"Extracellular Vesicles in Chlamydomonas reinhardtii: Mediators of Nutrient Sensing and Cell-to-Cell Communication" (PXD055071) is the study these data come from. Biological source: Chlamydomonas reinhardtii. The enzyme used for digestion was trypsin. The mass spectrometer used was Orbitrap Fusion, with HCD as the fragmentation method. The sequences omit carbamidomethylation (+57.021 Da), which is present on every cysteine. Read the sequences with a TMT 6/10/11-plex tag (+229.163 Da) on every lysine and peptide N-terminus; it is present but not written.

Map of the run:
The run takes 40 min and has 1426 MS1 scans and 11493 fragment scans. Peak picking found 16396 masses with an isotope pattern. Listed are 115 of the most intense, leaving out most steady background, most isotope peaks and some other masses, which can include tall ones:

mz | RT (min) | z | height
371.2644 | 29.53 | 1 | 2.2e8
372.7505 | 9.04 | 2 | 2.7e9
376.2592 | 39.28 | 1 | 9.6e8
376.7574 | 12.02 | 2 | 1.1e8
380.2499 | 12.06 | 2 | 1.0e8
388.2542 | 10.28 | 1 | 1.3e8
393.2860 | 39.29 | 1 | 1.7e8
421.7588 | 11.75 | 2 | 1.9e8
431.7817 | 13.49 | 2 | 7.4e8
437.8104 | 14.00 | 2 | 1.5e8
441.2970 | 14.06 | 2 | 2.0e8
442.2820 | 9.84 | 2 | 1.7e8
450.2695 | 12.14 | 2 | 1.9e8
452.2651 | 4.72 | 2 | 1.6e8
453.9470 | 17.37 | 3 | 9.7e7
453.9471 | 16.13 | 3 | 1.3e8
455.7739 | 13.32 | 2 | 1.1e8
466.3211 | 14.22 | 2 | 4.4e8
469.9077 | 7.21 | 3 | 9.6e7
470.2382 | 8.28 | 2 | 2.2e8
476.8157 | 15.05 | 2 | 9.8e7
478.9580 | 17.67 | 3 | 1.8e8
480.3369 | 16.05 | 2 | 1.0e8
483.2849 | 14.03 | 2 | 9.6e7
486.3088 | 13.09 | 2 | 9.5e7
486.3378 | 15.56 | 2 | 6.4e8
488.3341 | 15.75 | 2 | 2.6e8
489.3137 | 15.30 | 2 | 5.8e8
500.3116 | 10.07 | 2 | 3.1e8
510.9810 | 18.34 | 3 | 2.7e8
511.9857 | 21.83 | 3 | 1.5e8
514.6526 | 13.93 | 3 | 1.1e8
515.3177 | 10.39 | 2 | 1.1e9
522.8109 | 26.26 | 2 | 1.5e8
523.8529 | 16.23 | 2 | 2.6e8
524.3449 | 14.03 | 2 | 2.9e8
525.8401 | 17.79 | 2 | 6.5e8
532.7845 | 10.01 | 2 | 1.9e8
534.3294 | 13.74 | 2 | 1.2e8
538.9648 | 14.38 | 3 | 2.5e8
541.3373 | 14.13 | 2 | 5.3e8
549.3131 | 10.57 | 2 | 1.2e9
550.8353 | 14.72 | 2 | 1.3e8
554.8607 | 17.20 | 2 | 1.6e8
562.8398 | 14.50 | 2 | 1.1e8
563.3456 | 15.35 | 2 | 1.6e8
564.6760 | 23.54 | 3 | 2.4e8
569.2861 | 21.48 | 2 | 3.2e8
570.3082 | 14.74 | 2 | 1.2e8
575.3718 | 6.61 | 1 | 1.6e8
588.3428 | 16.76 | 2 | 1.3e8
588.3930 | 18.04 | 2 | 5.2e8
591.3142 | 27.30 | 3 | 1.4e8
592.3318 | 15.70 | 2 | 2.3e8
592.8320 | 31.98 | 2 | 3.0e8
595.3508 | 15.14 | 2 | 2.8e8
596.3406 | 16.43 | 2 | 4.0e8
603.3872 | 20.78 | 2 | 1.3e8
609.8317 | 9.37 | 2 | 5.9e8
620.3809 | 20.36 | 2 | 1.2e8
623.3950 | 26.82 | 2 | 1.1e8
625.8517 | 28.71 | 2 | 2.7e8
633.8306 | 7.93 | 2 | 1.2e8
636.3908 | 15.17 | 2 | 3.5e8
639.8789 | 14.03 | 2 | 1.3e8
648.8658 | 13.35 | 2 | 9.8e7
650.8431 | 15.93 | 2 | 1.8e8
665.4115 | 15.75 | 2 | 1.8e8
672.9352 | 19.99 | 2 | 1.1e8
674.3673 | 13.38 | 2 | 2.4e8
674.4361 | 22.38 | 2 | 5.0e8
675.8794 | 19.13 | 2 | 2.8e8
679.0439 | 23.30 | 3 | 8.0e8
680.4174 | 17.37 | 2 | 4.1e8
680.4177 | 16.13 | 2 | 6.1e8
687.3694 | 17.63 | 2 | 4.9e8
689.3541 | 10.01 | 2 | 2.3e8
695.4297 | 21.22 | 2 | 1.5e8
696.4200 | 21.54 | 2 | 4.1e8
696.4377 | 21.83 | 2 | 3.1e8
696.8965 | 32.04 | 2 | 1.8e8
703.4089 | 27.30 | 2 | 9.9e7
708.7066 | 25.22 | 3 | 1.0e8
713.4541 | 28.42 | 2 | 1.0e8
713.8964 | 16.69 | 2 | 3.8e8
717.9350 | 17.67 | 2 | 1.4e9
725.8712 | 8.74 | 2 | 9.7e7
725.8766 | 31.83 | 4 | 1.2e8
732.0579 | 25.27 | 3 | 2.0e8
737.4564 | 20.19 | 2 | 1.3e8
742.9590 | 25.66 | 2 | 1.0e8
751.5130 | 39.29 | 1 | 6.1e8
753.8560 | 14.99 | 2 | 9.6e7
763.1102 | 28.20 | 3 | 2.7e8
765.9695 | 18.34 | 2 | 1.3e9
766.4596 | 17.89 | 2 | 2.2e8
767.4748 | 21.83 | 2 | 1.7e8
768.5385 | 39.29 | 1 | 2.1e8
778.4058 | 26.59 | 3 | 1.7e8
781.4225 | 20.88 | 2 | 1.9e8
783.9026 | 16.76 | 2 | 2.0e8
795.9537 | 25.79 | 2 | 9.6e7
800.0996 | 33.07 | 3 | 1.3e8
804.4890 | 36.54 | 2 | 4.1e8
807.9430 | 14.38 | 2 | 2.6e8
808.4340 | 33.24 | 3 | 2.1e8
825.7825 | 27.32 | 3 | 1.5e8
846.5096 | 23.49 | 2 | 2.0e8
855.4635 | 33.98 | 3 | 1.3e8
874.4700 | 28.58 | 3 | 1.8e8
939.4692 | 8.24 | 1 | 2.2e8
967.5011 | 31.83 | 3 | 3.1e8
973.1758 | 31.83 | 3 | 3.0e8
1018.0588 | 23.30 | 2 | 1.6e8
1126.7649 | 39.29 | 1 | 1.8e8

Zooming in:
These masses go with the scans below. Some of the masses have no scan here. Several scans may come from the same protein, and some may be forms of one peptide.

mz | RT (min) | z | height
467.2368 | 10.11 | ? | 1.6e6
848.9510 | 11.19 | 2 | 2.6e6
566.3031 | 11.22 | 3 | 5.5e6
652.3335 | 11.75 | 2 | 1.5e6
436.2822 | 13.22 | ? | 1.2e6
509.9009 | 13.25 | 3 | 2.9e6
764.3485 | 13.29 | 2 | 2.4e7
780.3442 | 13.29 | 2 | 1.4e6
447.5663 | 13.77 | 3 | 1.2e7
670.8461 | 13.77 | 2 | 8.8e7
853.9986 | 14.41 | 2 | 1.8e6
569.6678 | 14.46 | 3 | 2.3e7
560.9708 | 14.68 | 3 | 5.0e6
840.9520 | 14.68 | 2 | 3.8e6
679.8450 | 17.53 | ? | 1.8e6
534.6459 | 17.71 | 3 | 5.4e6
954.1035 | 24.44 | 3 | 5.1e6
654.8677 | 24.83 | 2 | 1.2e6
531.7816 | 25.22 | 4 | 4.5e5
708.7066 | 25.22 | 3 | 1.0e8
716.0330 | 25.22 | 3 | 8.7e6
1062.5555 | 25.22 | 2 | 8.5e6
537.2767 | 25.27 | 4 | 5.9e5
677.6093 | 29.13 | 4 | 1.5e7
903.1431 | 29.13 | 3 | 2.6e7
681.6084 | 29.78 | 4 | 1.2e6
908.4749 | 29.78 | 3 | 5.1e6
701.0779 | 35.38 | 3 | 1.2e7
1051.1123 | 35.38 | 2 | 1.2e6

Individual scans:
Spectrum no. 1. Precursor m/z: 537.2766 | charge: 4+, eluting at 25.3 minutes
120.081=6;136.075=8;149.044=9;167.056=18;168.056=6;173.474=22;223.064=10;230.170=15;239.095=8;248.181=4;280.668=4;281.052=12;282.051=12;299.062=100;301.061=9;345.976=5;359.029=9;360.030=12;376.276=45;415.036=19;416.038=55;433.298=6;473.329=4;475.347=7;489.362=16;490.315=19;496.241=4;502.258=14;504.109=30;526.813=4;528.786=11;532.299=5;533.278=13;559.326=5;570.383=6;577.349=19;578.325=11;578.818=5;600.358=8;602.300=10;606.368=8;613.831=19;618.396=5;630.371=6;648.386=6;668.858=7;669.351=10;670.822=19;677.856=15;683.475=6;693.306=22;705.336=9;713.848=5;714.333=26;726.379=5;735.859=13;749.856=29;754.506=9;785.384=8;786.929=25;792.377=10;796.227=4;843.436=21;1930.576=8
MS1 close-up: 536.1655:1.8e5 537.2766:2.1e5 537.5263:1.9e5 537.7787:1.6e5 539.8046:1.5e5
Annotation: y1 +K 376.276 | y2 +N 490.315 | y3 +S 577.349 | y4 +A 648.386 | y8++ 528.786 | y10++ +AV 613.831 | y11++ +Q 677.856 | b3 +SSE 533.278 | b4 +C 693.306 | b5 +V 792.377 | y3-NH3++ 280.668 | y4-H2O 630.371 | y11-H2O++ 668.858 | y11-NH3++ 669.351 | tag ion 230.170
Rank 1: SSECVQAVLDSAASNK and a sodium ion in place of a proton (+21.982 Da), position not fixed by the fragments, 0.90
Source protein: Ion transport domain-containing protein (CHLRE_10g434600v5, A0A2K3DA34)

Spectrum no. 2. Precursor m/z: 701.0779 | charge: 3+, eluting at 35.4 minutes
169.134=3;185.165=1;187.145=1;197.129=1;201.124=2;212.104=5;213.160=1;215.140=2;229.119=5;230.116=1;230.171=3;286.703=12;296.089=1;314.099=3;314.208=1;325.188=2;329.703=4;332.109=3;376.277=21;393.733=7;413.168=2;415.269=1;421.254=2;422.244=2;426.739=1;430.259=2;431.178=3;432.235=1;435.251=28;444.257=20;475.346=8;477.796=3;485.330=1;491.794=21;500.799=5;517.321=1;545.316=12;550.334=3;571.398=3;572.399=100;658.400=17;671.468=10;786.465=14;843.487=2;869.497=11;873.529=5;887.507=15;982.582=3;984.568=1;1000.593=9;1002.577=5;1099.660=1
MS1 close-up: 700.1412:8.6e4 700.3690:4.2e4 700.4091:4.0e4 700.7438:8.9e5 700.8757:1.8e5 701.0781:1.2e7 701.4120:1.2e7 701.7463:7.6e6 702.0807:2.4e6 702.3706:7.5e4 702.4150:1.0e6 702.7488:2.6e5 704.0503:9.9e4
Annotation: y1 +K 376.277 | y2 +V 475.346 | y3 +P 572.399 | y3++ 286.703 | y4 +V 671.468 | y6 +SD 873.529 | y7 +E 1002.577 | b2 +DS 432.235 | b3 +L 545.316 | b4 +L 658.400 | b5 +Q 786.465 | b6 +T 887.507 | b7 +L 1000.593 | b8 +V 1099.660 | y7-H2O 984.568 | b6-H2O 869.497 | b7-H2O 982.582 | a3 517.321 | internal-VP-CO 169.134 | internal-LV-CO 185.165 | internal-TL-CO 187.145 | internal-VP 197.129 | internal-SL 201.124 | internal-QT-H2O 212.104 | internal-LV 213.160 | internal-TL 215.140 | internal-VE 229.119 | internal-QT 230.116 | internal-ESD-H2O 314.099 | internal-SLL 314.208 | internal-ESD 332.109 | internal-VESD 431.178 | tag ion 230.171
Rank 1: DSLLQTLVESDVPVK, 0.99
Source protein: Ion transport domain-containing protein (CHLRE_10g434600v5, A0A2K3DA34)

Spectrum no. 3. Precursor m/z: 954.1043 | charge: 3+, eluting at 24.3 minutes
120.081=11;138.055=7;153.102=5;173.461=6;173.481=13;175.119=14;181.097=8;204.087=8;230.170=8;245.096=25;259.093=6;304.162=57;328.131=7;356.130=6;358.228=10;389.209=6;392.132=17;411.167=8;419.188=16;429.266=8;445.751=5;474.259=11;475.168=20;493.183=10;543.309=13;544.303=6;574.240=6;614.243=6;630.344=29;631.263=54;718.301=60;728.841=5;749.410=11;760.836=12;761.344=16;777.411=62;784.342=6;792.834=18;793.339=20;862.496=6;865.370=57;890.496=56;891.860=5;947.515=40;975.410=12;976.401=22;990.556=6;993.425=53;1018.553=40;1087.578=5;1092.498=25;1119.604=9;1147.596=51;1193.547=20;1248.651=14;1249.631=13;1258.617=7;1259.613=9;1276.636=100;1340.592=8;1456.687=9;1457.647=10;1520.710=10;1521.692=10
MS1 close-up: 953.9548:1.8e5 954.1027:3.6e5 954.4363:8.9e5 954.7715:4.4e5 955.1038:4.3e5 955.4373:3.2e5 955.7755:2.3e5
Annotation: y1 +R 175.119 | y2 +E 304.162 | y3 +D 419.188 | y5 +PD 631.263 | y6 +S 718.301 | y7 +F 865.370 | y8 +Q 993.425 | y9 +V 1092.498 | y10 +T 1193.547 | y11 +M(ox) 1340.592 | y13++ +PM(ox) 792.834 | b1 +Q 358.228 | b2 +A 429.266 | b3 +N 543.309 | b4 +S 630.344 | b5 +F 777.411 | b6 +L 890.496 | b7 +G 947.515 | b8 +A 1018.553 | b9 +E 1147.596 | b10 +E 1276.636 | y5-NH3 614.243 | y8-H2O 975.410 | y8-NH3 976.401 | y13-CH4SO++ 760.836 | b10-H2O 1258.617 | b10-NH3 1259.613 | a5 749.410 | a6 862.496 | a8 990.556 | a9 1119.604 | a10 1248.651 | internal-PM(ox) 245.096 | internal-EE 259.093 | internal-PM(ox)M(ox) 392.132 | internal-PM(ox)M(ox)T 493.183 | immonium F 120.081 | tag ion 230.170 | y13-CH4SO++ isotope 761.344 | y13++ isotope 793.339
Rank 1: QANSFLGAEEPM(ox)M(ox)TVQFSPDDER, 0.99
Source protein: Ion transport domain-containing protein (CHLRE_10g434600v5, A0A2K3DA34)

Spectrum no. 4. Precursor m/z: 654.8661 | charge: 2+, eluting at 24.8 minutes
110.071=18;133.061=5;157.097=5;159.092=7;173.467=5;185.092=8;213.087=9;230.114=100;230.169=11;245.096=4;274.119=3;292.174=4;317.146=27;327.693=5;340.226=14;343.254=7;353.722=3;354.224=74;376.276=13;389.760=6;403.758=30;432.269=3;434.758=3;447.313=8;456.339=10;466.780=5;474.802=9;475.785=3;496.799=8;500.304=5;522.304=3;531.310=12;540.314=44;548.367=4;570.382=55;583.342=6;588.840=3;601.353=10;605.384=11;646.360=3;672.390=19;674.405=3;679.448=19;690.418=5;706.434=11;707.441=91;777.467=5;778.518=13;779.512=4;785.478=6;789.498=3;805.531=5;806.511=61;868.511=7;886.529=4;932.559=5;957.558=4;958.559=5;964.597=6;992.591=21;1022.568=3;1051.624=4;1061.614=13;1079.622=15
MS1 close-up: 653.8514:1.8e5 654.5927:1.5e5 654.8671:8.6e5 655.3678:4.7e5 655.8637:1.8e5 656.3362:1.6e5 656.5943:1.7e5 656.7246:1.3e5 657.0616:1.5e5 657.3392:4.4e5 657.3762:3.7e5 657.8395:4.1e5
Annotation: y1 +N 133.061 | y2 +P 230.114 | y3 +S 317.146 | b1 +I 343.254 | b2 +L 456.339 | b3 +N 570.382 | b4 +H 707.441 | b4++ 354.224 | b5 +V 806.511 | b5++ 403.758 | b6 +W 992.591 | b6++ 496.799 | b7 +S 1079.622 | b7++ 540.314 | b8++ +P 588.840 | y2-NH3 213.087 | b4-NH3 690.418 | b7-H2O 1061.614 | b7-H2O++ 531.310 | a4 679.448 | a5 778.518 | a6 964.597 | a7 1051.624 | parent-NH3++ 646.360 | internal-SP-CO 157.097 | internal-SP 185.092 | internal-WS 274.119 | immonium H 110.071 | immonium W 159.092 | tag ion 230.169
Rank 1: ILNHVWSPN, 0.99
Source protein: Ion transport domain-containing protein (CHLRE_10g434600v5, A0A2K3DA34)

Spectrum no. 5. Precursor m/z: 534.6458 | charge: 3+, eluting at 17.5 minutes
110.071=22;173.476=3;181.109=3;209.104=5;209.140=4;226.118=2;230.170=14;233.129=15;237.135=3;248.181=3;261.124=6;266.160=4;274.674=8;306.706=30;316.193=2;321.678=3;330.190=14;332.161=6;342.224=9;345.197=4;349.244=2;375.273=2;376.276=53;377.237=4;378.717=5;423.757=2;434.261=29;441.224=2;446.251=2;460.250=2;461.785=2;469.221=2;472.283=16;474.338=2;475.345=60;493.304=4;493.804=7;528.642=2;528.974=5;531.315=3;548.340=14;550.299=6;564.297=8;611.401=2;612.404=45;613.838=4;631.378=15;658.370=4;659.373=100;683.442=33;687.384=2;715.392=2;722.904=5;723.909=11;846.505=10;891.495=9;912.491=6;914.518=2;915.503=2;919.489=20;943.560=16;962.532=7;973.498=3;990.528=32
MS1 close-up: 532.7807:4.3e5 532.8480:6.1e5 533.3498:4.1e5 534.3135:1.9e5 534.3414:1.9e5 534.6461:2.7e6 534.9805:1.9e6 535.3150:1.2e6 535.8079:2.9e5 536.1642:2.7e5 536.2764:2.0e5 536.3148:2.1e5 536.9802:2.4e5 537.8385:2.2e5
Annotation: y1 +K 376.276 | y2 +V 475.345 | y3 +H 612.404 | y3++ 306.706 | y4 +A 683.442 | y4++ 342.224 | y5 +Y 846.505 | y5++ 423.757 | y6 +P 943.560 | y6++ 472.283 | b1 +F 377.237 | b2 +G 434.261 | b3 +P 531.315 | b4 +Q 659.373 | b6 +PY 919.489 | b7 +A 990.528 | b8++ +H 564.297 | b7-NH3 973.498 | a1 349.244 | a4 631.378 | a6 891.495 | a7 962.532 | parent-H2O+++ 528.642 | parent-NH3+++ 528.974 | internal-AH-CO 181.109 | internal-AH 209.104 | internal-HV-CO 209.140 | internal-PQ 226.118 | internal-PY-CO 233.129 | internal-HV 237.135 | internal-PY 261.124 | internal-PYA 332.161 | internal-PYAH 469.221 | immonium H 110.071 | tag ion 230.170
Rank 1: FGPQPYAHVK, 0.99
Source protein: Ion transport domain-containing protein (CHLRE_10g434600v5, A0A2K3DA34)

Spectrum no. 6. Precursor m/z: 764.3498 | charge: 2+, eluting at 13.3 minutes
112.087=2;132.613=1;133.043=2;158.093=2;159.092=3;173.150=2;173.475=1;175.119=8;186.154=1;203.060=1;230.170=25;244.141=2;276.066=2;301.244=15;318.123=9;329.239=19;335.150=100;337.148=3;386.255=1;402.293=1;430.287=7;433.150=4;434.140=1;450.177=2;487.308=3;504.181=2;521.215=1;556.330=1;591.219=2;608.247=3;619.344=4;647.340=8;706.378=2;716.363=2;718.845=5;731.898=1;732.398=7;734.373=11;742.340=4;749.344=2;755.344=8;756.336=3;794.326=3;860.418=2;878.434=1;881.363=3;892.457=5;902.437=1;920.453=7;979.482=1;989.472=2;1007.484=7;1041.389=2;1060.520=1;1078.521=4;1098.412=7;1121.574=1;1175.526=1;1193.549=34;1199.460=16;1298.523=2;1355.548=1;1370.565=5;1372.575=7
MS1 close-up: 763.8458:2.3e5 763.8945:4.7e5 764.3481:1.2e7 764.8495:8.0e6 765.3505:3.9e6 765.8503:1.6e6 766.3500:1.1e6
Annotation: y1 +R 175.119 | y2 +C 335.150 | y3 +D 450.177 | y4 +A 521.215 | y5 +S 608.247 | y6 +W 794.326 | y7 +S 881.363 | y8 +C 1041.389 | y9 +G 1098.412 | y10 +T 1199.460 | b1 +V 329.239 | b2 +T 430.287 | b3 +G 487.308 | b4 +C 647.340 | b5 +S 734.373 | b6 +W 920.453 | b7 +S 1007.484 | b8 +A 1078.521 | b9 +D 1193.549 | y1-NH3 158.093 | y2-NH3 318.123 | y3-NH3 433.150 | y5-NH3 591.219 | b5-H2O 716.363 | b6-H2O 902.437 | b7-H2O 989.472 | b8-H2O 1060.520 | a1 301.244 | a2 402.293 | a4 619.344 | a5 706.378 | a6 892.457 | parent-H2O++ 755.344 | internal-DC 276.066 | immonium R-NH3 112.087 | immonium C(cam) 133.043 | immonium W 159.092 | tag ion 230.170
Rank 1: VTGCSWSADCR, 0.99
Source protein: Ion transport domain-containing protein (CHLRE_10g434600v5, A0A2K3DA34)

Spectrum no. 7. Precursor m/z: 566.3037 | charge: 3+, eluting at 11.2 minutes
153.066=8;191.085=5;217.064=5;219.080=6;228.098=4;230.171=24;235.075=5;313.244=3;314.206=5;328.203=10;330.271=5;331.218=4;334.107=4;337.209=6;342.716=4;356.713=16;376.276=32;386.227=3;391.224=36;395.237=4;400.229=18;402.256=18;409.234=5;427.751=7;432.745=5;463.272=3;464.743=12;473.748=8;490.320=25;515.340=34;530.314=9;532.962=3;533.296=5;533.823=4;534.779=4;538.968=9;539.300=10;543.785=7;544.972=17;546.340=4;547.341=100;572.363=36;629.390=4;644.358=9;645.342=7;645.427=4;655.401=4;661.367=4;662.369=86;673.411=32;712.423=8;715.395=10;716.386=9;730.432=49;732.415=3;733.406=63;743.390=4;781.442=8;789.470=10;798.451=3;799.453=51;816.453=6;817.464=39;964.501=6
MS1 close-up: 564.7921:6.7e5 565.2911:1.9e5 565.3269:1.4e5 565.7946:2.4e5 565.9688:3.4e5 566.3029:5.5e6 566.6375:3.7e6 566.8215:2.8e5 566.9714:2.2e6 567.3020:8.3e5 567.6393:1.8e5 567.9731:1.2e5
Annotation: y1 +K 376.276 | y2 +N 490.320 | y3 +G 547.341 | y4 +D 662.369 | y5 +A 733.406 | b1 +T 331.218 | b2 +A 402.256 | b3 +L 515.340 | b4 +G 572.363 | b5 +T 673.411 | b6 +G 730.432 | b7 +S 817.464 | b8 +M(ox) 964.501 | y3-NH3 530.314 | y4-H2O 644.358 | y4-NH3 645.342 | y5-H2O 715.395 | y5-NH3 716.386 | b5-H2O 655.401 | b6-H2O 712.423 | b7-H2O 799.453 | a7 789.470 | parent-CH4SO+++ 544.972 | internal-M(ox)A-CO 191.085 | internal-SM(ox)-H2O 217.064 | internal-M(ox)A 219.080 | internal-SM(ox) 235.075 | internal-M(ox)AD 334.107 | tag ion 230.171
Rank 1: TALGTGSM(ox)ADGNK, 0.99
Source protein: Ion transport domain-containing protein (CHLRE_10g434600v5, A0A2K3DA34)

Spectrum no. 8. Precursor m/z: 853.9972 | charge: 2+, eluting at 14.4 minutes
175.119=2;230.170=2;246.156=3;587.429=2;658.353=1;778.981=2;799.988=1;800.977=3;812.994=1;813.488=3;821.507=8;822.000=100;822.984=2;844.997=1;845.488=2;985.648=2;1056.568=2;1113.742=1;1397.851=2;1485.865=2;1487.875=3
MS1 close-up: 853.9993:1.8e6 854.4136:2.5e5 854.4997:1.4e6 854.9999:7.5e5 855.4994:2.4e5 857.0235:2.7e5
Annotation: y1 +R 175.119 | y2 +A 246.156 | b1 +K 587.429 | b5 985.648 | y6-CH4SO 658.353 | y10-CH4SO 1056.568 | parent-CH4SO++ 822.000 | parent-H2O++ 844.997 | parent-NH3++ 845.488 | tag ion 230.170
Rank 1: KVAVEM(ox)VTEAR, 0.90
Source protein: Ion transport domain-containing protein (CHLRE_10g434600v5, A0A2K3DA34)

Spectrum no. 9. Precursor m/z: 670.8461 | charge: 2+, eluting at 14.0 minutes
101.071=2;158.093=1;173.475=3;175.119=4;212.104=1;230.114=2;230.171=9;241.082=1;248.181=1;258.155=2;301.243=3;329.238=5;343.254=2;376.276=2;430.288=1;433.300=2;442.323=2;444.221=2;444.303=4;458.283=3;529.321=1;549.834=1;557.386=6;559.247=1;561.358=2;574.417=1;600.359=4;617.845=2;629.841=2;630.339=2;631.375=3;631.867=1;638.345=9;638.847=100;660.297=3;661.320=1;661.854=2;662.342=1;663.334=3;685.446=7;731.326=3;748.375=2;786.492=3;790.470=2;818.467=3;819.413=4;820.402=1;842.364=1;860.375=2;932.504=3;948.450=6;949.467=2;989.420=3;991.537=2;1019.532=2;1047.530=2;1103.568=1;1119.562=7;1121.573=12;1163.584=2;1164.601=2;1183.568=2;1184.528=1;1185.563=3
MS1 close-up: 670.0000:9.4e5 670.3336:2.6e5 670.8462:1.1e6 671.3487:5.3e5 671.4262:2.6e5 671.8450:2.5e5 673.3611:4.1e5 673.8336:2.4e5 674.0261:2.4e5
Annotation: y1 +R 175.119 | b1 +V 329.238 | b2 +E 458.283 | b3 +A 529.321 | b4 +A 600.359 | b6 +AF 818.467 | b7 +N 932.504 | b8 +S 1019.532 | y1-NH3 158.093 | y2-CH4SO 258.155 | y7-CH4SO 748.375 | y8-CH4SO 819.413 | y9-CH4SO 948.450 | a1 301.243 | a2 430.288 | a6 790.470 | a8 991.537 | parent-CH4SO++ 638.847 | parent-NH3++ 662.342 | tag ion 230.171
Rank 1: VEAAAFNSM(ox)R, 0.90
Source protein: Ion transport domain-containing protein (CHLRE_10g434600v5, A0A2K3DA34)

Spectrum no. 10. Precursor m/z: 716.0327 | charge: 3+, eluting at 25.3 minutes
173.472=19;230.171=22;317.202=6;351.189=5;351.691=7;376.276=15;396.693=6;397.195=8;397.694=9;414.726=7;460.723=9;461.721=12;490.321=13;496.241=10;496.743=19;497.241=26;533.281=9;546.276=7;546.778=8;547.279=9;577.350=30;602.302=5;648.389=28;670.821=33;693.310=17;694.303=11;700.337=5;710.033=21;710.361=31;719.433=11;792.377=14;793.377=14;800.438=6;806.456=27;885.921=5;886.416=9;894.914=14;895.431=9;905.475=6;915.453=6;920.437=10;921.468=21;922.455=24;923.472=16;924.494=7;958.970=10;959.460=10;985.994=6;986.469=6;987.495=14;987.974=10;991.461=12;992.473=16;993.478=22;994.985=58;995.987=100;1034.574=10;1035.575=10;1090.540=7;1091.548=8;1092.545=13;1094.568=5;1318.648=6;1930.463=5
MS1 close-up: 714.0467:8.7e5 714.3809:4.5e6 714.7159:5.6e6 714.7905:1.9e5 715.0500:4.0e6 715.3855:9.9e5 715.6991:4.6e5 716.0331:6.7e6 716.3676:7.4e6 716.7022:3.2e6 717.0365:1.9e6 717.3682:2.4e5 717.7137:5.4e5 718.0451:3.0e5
Same neutral mass as scan 1, at another charge and at about the same time. Recurring here: that scan's b3, b4, b5, y1, y2, y3 and y4.
Annotation: y1 +K 376.276 | y2 +N 490.321 | y3 +S 577.350 | y4 +A 648.389 | y5 +A 719.433 | y6 +S 806.456 | y15++ 915.453 | b1 +S 317.202 | b3 +SE 533.281 | b4 +C 693.310 | b5 +V 792.377 | b6 +Q 920.437 | b7 +A 991.461 | b8 +V 1090.540 | parent-H2O+++ 710.033 | parent-NH3+++ 710.361 | tag ion 230.171 | b5 isotope 793.377 | b8 isotope 1091.548
Rank 1: SSECVQAVLDSAASNK with a sodium ion in place of a proton (+21.982 Da) (unlocalised), 0.90
Source protein: Ion transport domain-containing protein (CHLRE_10g434600v5, A0A2K3DA34)

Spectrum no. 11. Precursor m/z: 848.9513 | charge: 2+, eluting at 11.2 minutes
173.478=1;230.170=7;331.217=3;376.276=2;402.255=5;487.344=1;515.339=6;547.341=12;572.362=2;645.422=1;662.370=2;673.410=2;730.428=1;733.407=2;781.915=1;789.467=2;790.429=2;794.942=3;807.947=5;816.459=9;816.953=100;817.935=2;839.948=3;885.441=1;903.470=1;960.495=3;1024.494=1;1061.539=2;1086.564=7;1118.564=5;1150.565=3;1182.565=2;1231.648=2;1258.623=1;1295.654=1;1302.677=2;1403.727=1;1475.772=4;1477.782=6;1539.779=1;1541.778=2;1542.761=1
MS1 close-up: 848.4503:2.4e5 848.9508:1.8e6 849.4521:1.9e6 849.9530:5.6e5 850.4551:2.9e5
The same neutral mass as scan 7, at another charge and at about the same time. The peaks in common include that scan's b3, b4, b5, b6, y1, y3, y4 and y5.
Annotation: y1 +K 376.276 | y3 +GN 547.341 | y4 +D 662.370 | y5 +A 733.407 | y8 +GSM(ox) 1024.494 | y10 +GT 1182.565 | y11 +L 1295.654 | b1 +T 331.217 | b2 +A 402.255 | b3 +L 515.339 | b4 +G 572.362 | b5 +T 673.410 | b6 +G 730.428 | b10 1150.565 | y7-CH4SO 903.470 | y8-CH4SO 960.495 | y9-CH4SO 1061.539 | y10-CH4SO 1118.564 | y11-CH4SO 1231.648 | b10-CH4SO 1086.564 | a3 487.344 | parent-CH4SO++ 816.953 | parent-H2O++ 839.948 | tag ion 230.170
Rank 1: TALGTGSM(ox)ADGNK, 0.99
Source protein: Ion transport domain-containing protein (CHLRE_10g434600v5, A0A2K3DA34)

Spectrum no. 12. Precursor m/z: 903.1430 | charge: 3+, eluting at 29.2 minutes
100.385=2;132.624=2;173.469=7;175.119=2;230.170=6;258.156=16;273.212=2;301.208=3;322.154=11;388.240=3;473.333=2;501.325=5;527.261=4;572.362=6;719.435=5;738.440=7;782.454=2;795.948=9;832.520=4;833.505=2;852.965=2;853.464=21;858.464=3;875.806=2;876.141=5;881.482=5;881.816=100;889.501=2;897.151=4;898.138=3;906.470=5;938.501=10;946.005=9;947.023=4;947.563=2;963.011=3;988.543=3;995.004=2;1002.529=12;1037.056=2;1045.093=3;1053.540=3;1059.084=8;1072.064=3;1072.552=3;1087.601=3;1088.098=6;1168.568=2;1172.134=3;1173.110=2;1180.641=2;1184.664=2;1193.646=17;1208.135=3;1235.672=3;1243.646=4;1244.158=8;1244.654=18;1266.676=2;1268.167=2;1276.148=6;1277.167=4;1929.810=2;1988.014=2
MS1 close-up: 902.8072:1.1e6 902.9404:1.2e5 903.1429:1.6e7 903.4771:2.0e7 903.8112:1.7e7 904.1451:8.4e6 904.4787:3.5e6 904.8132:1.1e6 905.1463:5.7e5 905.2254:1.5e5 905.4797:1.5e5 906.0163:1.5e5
Annotation: y1 +R 175.119 | y2 +M(ox) 322.154 | y17++ 995.004 | b1 +A 301.208 | b2 +S 388.240 | b3 +L 501.325 | b4 +A 572.362 | b5 +F 719.435 | b6 +L 832.520 | b11++ 738.440 | b12++ +D 795.948 | b13++ +D 853.464 | b15++ +GQ 946.005 | b17++ +LL 1059.084 | b18++ +G 1087.601 | b20++ +PD 1193.646 | y2-CH4SO 258.156 | y5-CH4SO 527.261 | y8-CH4SO 881.482 | y10-CH4SO 1053.540 | y11-CH4SO 1168.568 | a1 273.212 | a3 473.333 | parent-CH4SO+++ 881.816 | parent-H2O+++ 897.151 | tag ion 230.170 | b18++ isotope 1088.098
Rank 1: ASLAFLGGGKDDDGQLLGPDM(ox)R, 0.99
Source protein: Ion transport domain-containing protein (CHLRE_10g434600v5, A0A2K3DA34)

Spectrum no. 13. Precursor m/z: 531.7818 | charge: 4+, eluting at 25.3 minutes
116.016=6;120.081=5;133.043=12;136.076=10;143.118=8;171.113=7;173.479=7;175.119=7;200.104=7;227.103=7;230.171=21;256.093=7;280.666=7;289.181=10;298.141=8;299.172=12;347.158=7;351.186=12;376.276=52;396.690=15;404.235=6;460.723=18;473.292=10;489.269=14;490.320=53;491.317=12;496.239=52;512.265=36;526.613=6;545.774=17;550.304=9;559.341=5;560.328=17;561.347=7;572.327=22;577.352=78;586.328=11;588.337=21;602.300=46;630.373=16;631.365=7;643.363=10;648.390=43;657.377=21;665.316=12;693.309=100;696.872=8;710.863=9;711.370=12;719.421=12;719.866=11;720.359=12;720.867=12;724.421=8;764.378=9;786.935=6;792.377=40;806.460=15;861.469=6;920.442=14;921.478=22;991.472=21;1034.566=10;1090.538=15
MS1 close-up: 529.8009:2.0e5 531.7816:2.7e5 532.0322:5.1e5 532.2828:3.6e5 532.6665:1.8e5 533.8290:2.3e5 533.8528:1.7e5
Relative to scan 10, the neutral mass is about 21.98 Da lighter. Recurring here: scan 10's b7, b8, y1, y2, y3, y4, y5 and y6.
Annotation: y1 +K 376.276 | y2 +N 490.320 | y3 +S 577.352 | y3++ 289.181 | y4 +A 648.390 | y5 +A 719.421 | y6 +S 806.460 | y7 +D 921.478 | y8 +L 1034.566 | b2 +SS 404.235 | b4 +EC 693.309 | b5 +V 792.377 | b6 +Q 920.442 | b7 +A 991.472 | b8 +V 1090.538 | y2-NH3 473.292 | y3-H2O 559.341 | y3-NH3 560.328 | y3-NH3++ 280.666 | y4-H2O 630.373 | y4-NH3 631.365 | a4 665.316 | a5 764.378 | internal-AV-CO 143.118 | internal-AV 171.113 | internal-QA 200.104 | internal-VQA 299.172 | immonium C(cam) 133.043 | tag ion 230.171
Rank 1: SSECVQAVLDSAASNK, 0.99
Source protein: Ion transport domain-containing protein (CHLRE_10g434600v5, A0A2K3DA34)

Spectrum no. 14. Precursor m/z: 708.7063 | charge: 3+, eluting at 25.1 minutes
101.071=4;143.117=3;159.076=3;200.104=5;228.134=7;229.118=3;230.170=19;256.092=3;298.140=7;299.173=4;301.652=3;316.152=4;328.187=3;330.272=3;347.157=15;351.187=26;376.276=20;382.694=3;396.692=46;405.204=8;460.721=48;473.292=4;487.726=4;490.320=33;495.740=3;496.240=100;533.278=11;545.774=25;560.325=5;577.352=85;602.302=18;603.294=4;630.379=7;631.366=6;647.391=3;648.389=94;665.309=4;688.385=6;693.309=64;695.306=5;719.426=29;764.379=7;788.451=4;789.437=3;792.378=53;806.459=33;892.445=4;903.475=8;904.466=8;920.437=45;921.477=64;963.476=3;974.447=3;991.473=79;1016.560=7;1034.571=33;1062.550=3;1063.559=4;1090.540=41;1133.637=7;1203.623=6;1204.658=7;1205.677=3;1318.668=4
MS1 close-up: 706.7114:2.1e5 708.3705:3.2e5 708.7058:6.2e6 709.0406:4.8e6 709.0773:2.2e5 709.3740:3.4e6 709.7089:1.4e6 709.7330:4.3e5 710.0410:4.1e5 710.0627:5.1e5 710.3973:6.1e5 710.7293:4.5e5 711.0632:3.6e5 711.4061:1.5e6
The same neutral mass as scan 13, at another charge and at about the same time. Recurring here: scan 13's y1, y2, y3, y4, y5, y6, y7 and y8.
Annotation: y1 +K 376.276 | y2 +N 490.320 | y3 +S 577.352 | y4 +A 648.389 | y5 +A 719.426 | y6 +S 806.459 | y7 +D 921.477 | y8 +L 1034.571 | y9 +V 1133.637 | y15++ 904.466 | b3 +SSE 533.278 | b4 +C 693.309 | b5 +V 792.378 | b6 +Q 920.437 | b7 +A 991.473 | b8 +V 1090.540 | b9 +L 1203.623 | y2-NH3 473.292 | y3-NH3 560.325 | y4-H2O 630.379 | y4-NH3 631.366 | y6-H2O 788.451 | y6-NH3 789.437 | y7-H2O 903.475 | y8-H2O 1016.560 | b7-NH3 974.447 | a4 665.309 | a5 764.379 | a6 892.445 | a7 963.476 | parent++ 1062.550 | internal-SA 159.076 | internal-QA 200.104 | internal-VQ 228.134 | internal-LD 229.118 | internal-LDS-H2O 298.140 | internal-VQA 299.173 | internal-LDS 316.152 | internal-VLD 328.187 | immonium Q 101.071 | tag ion 230.170
Rank 1: SSECVQAVLDSAASNK, 0.99
Source protein: Ion transport domain-containing protein (CHLRE_10g434600v5, A0A2K3DA34)

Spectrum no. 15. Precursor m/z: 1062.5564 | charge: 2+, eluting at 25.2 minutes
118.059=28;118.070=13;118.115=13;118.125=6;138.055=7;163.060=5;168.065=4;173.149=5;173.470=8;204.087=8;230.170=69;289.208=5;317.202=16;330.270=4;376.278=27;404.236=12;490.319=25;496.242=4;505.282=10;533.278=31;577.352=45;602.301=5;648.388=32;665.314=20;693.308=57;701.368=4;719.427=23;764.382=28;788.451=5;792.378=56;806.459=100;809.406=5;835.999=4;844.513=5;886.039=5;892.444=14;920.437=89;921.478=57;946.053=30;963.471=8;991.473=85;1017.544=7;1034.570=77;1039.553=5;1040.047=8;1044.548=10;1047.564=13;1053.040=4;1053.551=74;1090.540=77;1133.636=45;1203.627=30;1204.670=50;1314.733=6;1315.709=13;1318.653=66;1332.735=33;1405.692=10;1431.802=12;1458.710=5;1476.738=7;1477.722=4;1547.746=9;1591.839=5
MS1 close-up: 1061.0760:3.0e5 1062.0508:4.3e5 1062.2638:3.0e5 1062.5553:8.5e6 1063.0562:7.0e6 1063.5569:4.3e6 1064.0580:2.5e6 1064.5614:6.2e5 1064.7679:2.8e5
The same neutral mass as scan 13, at another charge and at about the same time. Recurring here: that scan's y1, y2, y3, y4, y5, y6, y7 and y8.
Annotation: y1 +K 376.278 | y2 +N 490.319 | y3 +S 577.352 | y4 +A 648.388 | y5 +A 719.427 | y6 +S 806.459 | y7 +D 921.478 | y8 +L 1034.570 | y9 +V 1133.636 | y10 +A 1204.670 | y11 +Q 1332.735 | y12 +V 1431.802 | y13 +C 1591.839 | b1 +S 317.202 | b2 +S 404.236 | b3 +E 533.278 | b4 +C 693.308 | b5 +V 792.378 | b6 +Q 920.437 | b7 +A 991.473 | b8 +V 1090.540 | b9 +L 1203.627 | b10 +D 1318.653 | b11 +S 1405.692 | y6-H2O 788.451 | y8-NH3 1017.544 | y11-H2O 1314.733 | y11-NH3 1315.709 | b12-H2O 1458.710 | a1 289.208 | a3 505.282 | a4 665.314 | a5 764.382 | a6 892.444 | parent-H2O++ 1053.551 | tag ion 230.170
Rank 1: SSECVQAVLDSAASNK, 0.99
Source protein: Ion transport domain-containing protein (CHLRE_10g434600v5, A0A2K3DA34)

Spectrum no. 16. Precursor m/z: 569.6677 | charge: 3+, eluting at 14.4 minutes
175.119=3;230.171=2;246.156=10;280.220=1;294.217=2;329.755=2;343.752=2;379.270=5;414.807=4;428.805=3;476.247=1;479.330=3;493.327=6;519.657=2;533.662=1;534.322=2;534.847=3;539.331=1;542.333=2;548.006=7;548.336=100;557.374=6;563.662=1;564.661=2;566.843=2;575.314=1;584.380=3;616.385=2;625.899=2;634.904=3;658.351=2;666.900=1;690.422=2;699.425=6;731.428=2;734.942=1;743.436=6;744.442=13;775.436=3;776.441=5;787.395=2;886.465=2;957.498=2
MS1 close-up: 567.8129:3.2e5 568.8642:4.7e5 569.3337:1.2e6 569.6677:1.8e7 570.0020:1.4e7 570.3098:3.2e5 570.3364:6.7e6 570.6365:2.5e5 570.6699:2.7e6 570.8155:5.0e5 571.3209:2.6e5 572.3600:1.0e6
Annotation: y1 +R 175.119 | y2 +A 246.156 | y4 +TE 476.247 | y5 +V 575.314 | b1++ +K 294.217 | b2++ +V 343.752 | b3++ +A 379.270 | b4++ +V 428.805 | b5++ +E 493.327 | b6++ +M(ox) 566.843 | b8++ +VT 666.900 | b9++ +E 731.428 | y6-CH4SO 658.351 | y7-CH4SO 787.395 | y8-CH4SO 886.465 | y9-CH4SO 957.498 | parent-CH4SO+++ 548.336 | parent-H2O+++ 563.662 | tag ion 230.171
Rank 1: KVAVEM(ox)VTEAR, 0.99
Source protein: Ion transport domain-containing protein (CHLRE_10g434600v5, A0A2K3DA34)

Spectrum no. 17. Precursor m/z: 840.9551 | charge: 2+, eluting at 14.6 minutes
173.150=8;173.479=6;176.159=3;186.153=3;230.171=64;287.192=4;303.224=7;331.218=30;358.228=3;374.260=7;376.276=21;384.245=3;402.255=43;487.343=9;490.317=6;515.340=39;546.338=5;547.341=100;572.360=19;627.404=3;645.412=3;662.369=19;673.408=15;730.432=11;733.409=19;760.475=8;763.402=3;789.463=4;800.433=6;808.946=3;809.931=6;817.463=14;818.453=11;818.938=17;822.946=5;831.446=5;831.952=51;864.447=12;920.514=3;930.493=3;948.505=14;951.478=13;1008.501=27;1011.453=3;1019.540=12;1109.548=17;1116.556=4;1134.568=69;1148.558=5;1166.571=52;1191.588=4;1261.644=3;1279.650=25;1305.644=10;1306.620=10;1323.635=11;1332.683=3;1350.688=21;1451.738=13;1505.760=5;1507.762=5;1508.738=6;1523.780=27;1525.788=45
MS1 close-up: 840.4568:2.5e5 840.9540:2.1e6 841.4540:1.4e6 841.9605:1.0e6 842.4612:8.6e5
Compared with scan 11, this peptide measures about 15.99 Da lighter. Shared peaks include scan 11's b3, b4, b5, b6, y1, y3, y4 and y5. Moved by the same mass: that scan's b10 to 1134.568, y8 to 1008.501, y10 to 1166.571, y11 to 1279.650.
Annotation: y1 +K 376.276 | y2 +N 490.317 | y3 +G 547.341 | y4 +D 662.369 | y5 +A 733.409 | y6 +M 864.447 | y7 +S 951.478 | y8 +G 1008.501 | y9 +T 1109.548 | y10 +G 1166.571 | y11 +L 1279.650 | y12 +A 1350.688 | b1 +T 331.218 | b2 +A 402.255 | b3 +L 515.340 | b4 +G 572.360 | b5 +T 673.408 | b6 +G 730.432 | b7 +S 817.463 | b8 +M 948.505 | b9 +A 1019.540 | b10 +D 1134.568 | b11 +G 1191.588 | b12 +N 1305.644 | y10-H2O 1148.558 | y11-H2O 1261.644 | y12-H2O 1332.683 | b2-H2O 384.245 | b8-H2O 930.493 | b10-H2O 1116.556 | a1 303.224 | a2 374.260 | a3 487.343 | a5 645.412 | a7 789.463 | a8 920.514 | parent-H2O++ 831.952 | tag ion 230.171
Rank 1: TALGTGSMADGNK, 0.99
Source protein: Ion transport domain-containing protein (CHLRE_10g434600v5, A0A2K3DA34)

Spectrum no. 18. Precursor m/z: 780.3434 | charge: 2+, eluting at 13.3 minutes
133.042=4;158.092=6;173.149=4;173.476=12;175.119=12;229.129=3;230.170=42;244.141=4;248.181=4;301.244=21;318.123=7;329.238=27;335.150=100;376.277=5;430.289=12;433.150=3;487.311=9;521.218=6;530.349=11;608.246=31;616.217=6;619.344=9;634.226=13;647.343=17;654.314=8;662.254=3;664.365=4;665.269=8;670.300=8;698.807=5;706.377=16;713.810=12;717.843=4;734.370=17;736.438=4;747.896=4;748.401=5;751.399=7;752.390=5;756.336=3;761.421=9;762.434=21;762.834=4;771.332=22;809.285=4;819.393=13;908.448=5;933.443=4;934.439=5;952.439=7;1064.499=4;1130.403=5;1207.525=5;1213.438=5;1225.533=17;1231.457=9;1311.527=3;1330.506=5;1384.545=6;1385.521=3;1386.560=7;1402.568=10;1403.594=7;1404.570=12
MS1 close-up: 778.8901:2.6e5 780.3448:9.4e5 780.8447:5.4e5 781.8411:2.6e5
Against scan 6, this peptide measures about 31.99 Da heavier. Recurring here: that scan's b2, b3, b4, b5, y1, y2, y4 and y5. Moved by the same mass: that scan's b6 to 952.439, b9 to 1225.533, y9 to 1130.403, y10 to 1231.457.
Annotation: y1 +R 175.119 | y2 +C 335.150 | y4 +AD 521.218 | y5 +S 608.246 | y9 1130.403 | y10 +T 1231.457 | y10++ 616.217 | b1 +V 329.238 | b2 +T 430.289 | b3 +G 487.311 | b4 +C 647.343 | b5 +S 734.370 | b6 +W(diox) 952.439 | b9 +SAD 1225.533 | y1-NH3 158.092 | y2-NH3 318.123 | y3-NH3 433.150 | y6-NH3 809.285 | y10-H2O 1213.438 | b6-H2O 934.439 | b9-H2O 1207.525 | a1 301.244 | a4 619.344 | a5 706.377 | parent-H2O++ 771.332 | immonium C(cam) 133.042 | tag ion 230.170
Rank 1: VTGCSW(diox)SADCR, 0.90
Source protein: Ion transport domain-containing protein (CHLRE_10g434600v5, A0A2K3DA34)

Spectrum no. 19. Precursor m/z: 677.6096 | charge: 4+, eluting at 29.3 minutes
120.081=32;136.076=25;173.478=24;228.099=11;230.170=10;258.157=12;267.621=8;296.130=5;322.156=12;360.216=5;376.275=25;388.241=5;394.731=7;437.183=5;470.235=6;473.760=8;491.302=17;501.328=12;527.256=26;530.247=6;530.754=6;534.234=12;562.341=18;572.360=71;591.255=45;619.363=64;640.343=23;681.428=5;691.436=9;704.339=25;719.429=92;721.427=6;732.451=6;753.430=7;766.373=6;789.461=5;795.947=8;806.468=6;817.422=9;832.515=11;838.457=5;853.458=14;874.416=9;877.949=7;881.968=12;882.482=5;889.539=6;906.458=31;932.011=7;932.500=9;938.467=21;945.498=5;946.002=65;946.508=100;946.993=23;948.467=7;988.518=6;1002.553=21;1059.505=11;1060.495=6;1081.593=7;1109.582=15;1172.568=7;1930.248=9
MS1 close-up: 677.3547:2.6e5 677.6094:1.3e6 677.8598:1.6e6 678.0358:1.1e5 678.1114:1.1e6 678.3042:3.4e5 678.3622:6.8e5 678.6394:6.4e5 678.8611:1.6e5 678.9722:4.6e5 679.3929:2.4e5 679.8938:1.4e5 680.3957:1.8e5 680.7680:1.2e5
The same neutral mass as scan 12, in a different charge state and at about the same time. Shared peaks include scan 12's b3, b4, b5, b6, b12++, b13++, b15++ and y2.
Annotation: y2 +M(ox)R 322.156 | y3 +D 437.183 | y4 +P 534.234 | y4++ 267.621 | y5 +G 591.255 | y5++ 296.130 | y6 +L 704.339 | y7 +L 817.422 | y8 +Q 945.498 | y16++ 938.467 | b2 +AS 388.241 | b3 +L 501.328 | b4 +A 572.360 | b5 +F 719.429 | b6 +L 832.515 | b7 +G 889.539 | b12++ 795.947 | b13++ +D 853.458 | b14++ +G 881.968 | b15++ +Q 946.002 | b16++ +L 1002.553 | y2-CH4SO 258.157 | y4-CH4SO 470.235 | y5-CH4SO 527.256 | y6-CH4SO 640.343 | y7-CH4SO 753.430 | y16-CH4SO++ 906.458 | a5 691.436 | immonium F 120.081 | tag ion 230.170 | b15++ isotope 946.508
Rank 1: ASLAFLGGGKDDDGQLLGPDM(ox)R, 0.99
Source protein: Ion transport domain-containing protein (CHLRE_10g434600v5, A0A2K3DA34)

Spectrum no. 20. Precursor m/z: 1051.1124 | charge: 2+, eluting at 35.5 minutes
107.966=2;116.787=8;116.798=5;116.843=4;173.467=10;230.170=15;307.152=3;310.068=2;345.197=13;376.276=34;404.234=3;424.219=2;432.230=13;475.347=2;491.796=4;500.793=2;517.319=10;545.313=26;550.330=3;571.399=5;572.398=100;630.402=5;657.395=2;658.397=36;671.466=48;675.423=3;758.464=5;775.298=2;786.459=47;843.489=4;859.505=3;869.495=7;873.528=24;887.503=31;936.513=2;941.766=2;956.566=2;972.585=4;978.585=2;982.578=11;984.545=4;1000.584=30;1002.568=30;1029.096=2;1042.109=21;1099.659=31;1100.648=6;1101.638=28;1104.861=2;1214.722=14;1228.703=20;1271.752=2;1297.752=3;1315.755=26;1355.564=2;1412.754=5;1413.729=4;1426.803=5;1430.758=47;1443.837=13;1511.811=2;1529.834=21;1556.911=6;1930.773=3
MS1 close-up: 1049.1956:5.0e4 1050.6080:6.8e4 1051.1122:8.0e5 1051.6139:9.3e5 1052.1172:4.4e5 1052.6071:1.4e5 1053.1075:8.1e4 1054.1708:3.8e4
Same neutral mass as scan 2, at another charge and at about the same time. Recurring here: scan 2's b7, b8, y1, y2, y3, y4, y6 and y7.
Annotation: y1 +K 376.276 | y2 +V 475.347 | y3 +P 572.398 | y4 +V 671.466 | y6 +SD 873.528 | y7 +E 1002.568 | y8 +V 1101.638 | y9 +L 1214.722 | y11 +QT 1443.837 | y12 +L 1556.911 | b1 +D 345.197 | b2 +S 432.230 | b3 +L 545.313 | b4 +L 658.397 | b5 +Q 786.459 | b6 +T 887.503 | b7 +L 1000.584 | b8 +V 1099.659 | b9 +E 1228.703 | b11 +SD 1430.758 | b12 +V 1529.834 | y10-H2O 1297.752 | y11-NH3 1426.803 | b6-H2O 869.495 | b7-H2O 982.578 | b11-H2O 1412.754 | b11-NH3 1413.729 | b12-H2O 1511.811 | a2 404.234 | a3 517.319 | a4 630.402 | a5 758.464 | a6 859.505 | parent-H2O++ 1042.109 | tag ion 230.170
Rank 1: DSLLQTLVESDVPVK, 0.99
Source protein: Ion transport domain-containing protein (CHLRE_10g434600v5, A0A2K3DA34)

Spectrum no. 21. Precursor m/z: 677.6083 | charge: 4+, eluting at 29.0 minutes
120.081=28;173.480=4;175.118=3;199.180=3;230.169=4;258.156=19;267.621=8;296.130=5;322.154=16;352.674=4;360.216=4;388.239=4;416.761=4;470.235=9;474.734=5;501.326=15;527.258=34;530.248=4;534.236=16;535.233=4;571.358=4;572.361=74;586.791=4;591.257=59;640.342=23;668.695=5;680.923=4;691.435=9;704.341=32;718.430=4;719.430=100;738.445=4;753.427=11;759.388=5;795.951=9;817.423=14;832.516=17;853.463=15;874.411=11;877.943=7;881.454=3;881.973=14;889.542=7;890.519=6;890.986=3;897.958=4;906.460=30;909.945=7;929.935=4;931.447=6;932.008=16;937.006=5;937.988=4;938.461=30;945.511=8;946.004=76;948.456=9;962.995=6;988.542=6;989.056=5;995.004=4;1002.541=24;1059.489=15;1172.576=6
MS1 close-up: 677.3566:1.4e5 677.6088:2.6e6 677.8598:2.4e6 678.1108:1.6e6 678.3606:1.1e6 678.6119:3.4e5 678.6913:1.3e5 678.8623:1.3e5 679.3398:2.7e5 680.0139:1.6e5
Same neutral mass as scan 12, in a different charge state and at about the same time. Shared peaks include scan 12's b6, b11++, b12++, b13++, b15++, y1, y2 and y17++.
Annotation: y1 +R 175.118 | y2 +M(ox) 322.154 | y4 +PD 534.236 | y4++ 267.621 | y5 +G 591.257 | y5++ 296.130 | y6 +L 704.341 | y6++ 352.674 | y7 +L 817.423 | y15++ 909.945 | y16++ +G 938.461 | y17++ +L 995.004 | b2 +AS 388.239 | b3 +L 501.326 | b4 +A 572.361 | b5 +F 719.430 | b6 +L 832.516 | b7 +G 889.542 | b10++ +GGK 680.923 | b11++ +D 738.445 | b12++ +D 795.951 | b13++ +D 853.463 | b14++ +G 881.973 | b15++ +Q 946.004 | b16++ +L 1002.541 | y2-CH4SO 258.156 | y4-CH4SO 470.235 | y5-CH4SO 527.258 | y6-CH4SO 640.342 | y7-CH4SO 753.427 | y15-CH4SO++ 877.943 | y16-CH4SO++ 906.460 | y16-NH3++ 929.935 | y17-CH4SO++ 962.995 | b15-H2O++ 937.006 | a5 691.435 | immonium F 120.081 | tag ion 230.169
Rank 1: ASLAFLGGGKDDDGQLLGPDM(ox)R, 0.99
Source protein: Ion transport domain-containing protein (CHLRE_10g434600v5, A0A2K3DA34)

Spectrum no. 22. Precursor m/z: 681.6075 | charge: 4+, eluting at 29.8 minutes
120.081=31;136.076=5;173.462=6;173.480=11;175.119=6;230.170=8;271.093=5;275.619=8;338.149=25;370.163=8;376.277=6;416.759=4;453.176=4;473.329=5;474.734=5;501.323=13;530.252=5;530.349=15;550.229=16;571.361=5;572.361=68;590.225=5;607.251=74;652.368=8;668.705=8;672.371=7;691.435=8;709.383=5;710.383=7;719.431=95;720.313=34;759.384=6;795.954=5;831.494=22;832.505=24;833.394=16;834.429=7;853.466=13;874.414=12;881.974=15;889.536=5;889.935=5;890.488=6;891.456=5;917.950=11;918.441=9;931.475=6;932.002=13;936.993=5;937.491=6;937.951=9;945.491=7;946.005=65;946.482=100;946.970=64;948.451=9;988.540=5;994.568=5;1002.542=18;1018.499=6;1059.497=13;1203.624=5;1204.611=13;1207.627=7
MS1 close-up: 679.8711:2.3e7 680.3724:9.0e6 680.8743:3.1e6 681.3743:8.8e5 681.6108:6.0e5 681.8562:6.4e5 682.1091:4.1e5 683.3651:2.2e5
Compared with scan 19, this peptide measures about 15.99 Da heavier. Shared peaks include scan 19's b4, b5, b7, b12++, b13++, b14++, b15++ and b16++. Shifted by that mass, divided by the ion's charge: scan 19's y2 to 338.149, y3 to 453.176, y4 to 550.229, y4++ to 275.619, y5 to 607.251.
Annotation: y1 +R 175.119 | y2 +M(diox) 338.149 | y3 +D 453.176 | y4 +P 550.229 | y4++ 275.619 | y5 +G 607.251 | y9 1018.499 | y15++ 917.950 | b3 +ASL 501.323 | b4 +A 572.361 | b5 +F 719.431 | b7 +LG 889.536 | b12++ 795.954 | b13++ +D 853.466 | b14++ +G 881.974 | b15++ +Q 946.005 | b16++ +L 1002.542 | y5-NH3 590.225 | y16-NH3++ 937.951 | b15-H2O++ 936.993 | b15-NH3++ 937.491 | a3 473.329 | a5 691.435 | immonium F 120.081 | tag ion 230.170
Rank 1: ASLAFLGGGKDDDGQLLGPDM(diox)R, 0.90
Source protein: Ion transport domain-containing protein (CHLRE_10g434600v5, A0A2K3DA34)

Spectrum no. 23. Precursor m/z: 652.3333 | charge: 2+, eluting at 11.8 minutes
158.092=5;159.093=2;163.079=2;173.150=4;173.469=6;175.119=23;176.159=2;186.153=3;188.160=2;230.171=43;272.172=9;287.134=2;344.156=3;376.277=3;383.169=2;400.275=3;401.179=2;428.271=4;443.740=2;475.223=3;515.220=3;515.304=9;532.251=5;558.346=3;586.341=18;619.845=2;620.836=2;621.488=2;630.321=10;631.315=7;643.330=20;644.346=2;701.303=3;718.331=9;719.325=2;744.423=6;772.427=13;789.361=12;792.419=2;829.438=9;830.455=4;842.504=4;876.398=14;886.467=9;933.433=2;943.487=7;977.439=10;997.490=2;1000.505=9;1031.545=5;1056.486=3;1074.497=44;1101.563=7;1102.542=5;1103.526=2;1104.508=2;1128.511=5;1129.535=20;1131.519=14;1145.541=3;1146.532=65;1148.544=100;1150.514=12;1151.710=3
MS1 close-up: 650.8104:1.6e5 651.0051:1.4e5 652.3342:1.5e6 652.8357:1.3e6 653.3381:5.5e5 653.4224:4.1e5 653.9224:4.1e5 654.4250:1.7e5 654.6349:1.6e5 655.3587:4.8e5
Annotation: y1 +R 175.119 | y5 475.223 | y6 +G 532.251 | y7 +W 718.331 | y8 +A 789.361 | y9 +S 876.398 | y10 +T 977.439 | b2 +PT 428.271 | b3 +S 515.304 | b4 +A 586.341 | b5 +W 772.427 | b6 +G 829.438 | b7 +G 886.467 | b8 +G 943.487 | b9 +G 1000.505 | b10 +E 1129.535 | y1-NH3 158.092 | y2-NH3 287.134 | y3-NH3 344.156 | y4-NH3 401.179 | y6-NH3 515.220 | y7-NH3 701.303 | a2 400.275 | a4 558.346 | a5 744.423 | parent-H2O++ 643.330 | immonium W 159.093 | tag ion 230.171
Rank 1: PTSAWGGGGER, 0.99
Source protein: Ion transport domain-containing protein (CHLRE_10g434600v5, A0A2K3DA34)

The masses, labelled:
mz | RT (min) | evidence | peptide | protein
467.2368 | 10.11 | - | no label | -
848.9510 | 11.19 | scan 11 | TALGTGSM(ox)ADGNK | Ion transport domain-containing protein (A0A2K3DA34)
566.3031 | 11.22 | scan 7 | TALGTGSM(ox)ADGNK | Ion transport domain-containing protein (A0A2K3DA34)
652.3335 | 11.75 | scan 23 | PTSAWGGGGER | Ion transport domain-containing protein (A0A2K3DA34)
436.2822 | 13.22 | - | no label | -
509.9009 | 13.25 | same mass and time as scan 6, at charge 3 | VTGCSWSADCR | Ion transport domain-containing protein (A0A2K3DA34)
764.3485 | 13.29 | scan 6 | VTGCSWSADCR | Ion transport domain-containing protein (A0A2K3DA34)
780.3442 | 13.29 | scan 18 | VTGCSW(diox)SADCR | Ion transport domain-containing protein (A0A2K3DA34)
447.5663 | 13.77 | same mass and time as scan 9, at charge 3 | VEAAAFNSM(ox)R | Ion transport domain-containing protein (A0A2K3DA34)
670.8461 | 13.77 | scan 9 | VEAAAFNSM(ox)R | Ion transport domain-containing protein (A0A2K3DA34)
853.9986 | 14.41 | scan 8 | KVAVEM(ox)VTEAR | Ion transport domain-containing protein (A0A2K3DA34)
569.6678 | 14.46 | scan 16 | KVAVEM(ox)VTEAR | Ion transport domain-containing protein (A0A2K3DA34)
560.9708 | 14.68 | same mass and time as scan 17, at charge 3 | TALGTGSMADGNK | Ion transport domain-containing protein (A0A2K3DA34)
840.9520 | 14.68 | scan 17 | TALGTGSMADGNK | Ion transport domain-containing protein (A0A2K3DA34)
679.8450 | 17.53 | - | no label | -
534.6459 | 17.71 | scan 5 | FGPQPYAHVK | Ion transport domain-containing protein (A0A2K3DA34)
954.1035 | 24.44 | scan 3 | QANSFLGAEEPM(ox)M(ox)TVQFSPDDER | Ion transport domain-containing protein (A0A2K3DA34)
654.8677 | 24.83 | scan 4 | ILNHVWSPN | Ion transport domain-containing protein (A0A2K3DA34)
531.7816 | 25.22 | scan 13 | SSECVQAVLDSAASNK | Ion transport domain-containing protein (A0A2K3DA34)
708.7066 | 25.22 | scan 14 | SSECVQAVLDSAASNK | Ion transport domain-containing protein (A0A2K3DA34)
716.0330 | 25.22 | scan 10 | SSECVQAVLDSAASNK, carrying a sodium ion in place of a proton (+21.982 Da) at an undetermined site | Ion transport domain-containing protein (A0A2K3DA34)
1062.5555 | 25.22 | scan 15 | SSECVQAVLDSAASNK | Ion transport domain-containing protein (A0A2K3DA34)
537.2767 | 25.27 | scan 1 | SSECVQAVLDSAASNK and a sodium ion in place of a proton (+21.982 Da), position not fixed by the fragments | Ion transport domain-containing protein (A0A2K3DA34)
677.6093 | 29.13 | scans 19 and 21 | ASLAFLGGGKDDDGQLLGPDM(ox)R | Ion transport domain-containing protein (A0A2K3DA34)
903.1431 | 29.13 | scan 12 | ASLAFLGGGKDDDGQLLGPDM(ox)R | Ion transport domain-containing protein (A0A2K3DA34)
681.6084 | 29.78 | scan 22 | ASLAFLGGGKDDDGQLLGPDM(diox)R | Ion transport domain-containing protein (A0A2K3DA34)
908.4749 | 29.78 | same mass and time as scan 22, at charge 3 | ASLAFLGGGKDDDGQLLGPDM(diox)R | Ion transport domain-containing protein (A0A2K3DA34)
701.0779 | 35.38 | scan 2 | DSLLQTLVESDVPVK | Ion transport domain-containing protein (A0A2K3DA34)
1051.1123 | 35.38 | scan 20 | DSLLQTLVESDVPVK | Ion transport domain-containing protein (A0A2K3DA34)

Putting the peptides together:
- Scans 1, 2, 3, 4, 5, 6, 7, 8, 9, 10, 11, 12, 13, 14, 15, 16, 17, 18, 19, 20, 21, 22 and 23: 11 peptides of Ion transport domain-containing protein (CHLRE_10g434600v5, A0A2K3DA34). These scans cover residues 444-453, 475-497, 530-538, 951-961, 1132-1142, 1150-1162, 1167-1188, 1211-1221, 1242-1257, 1335-1344 and 1359-1373 of its 1857 residues.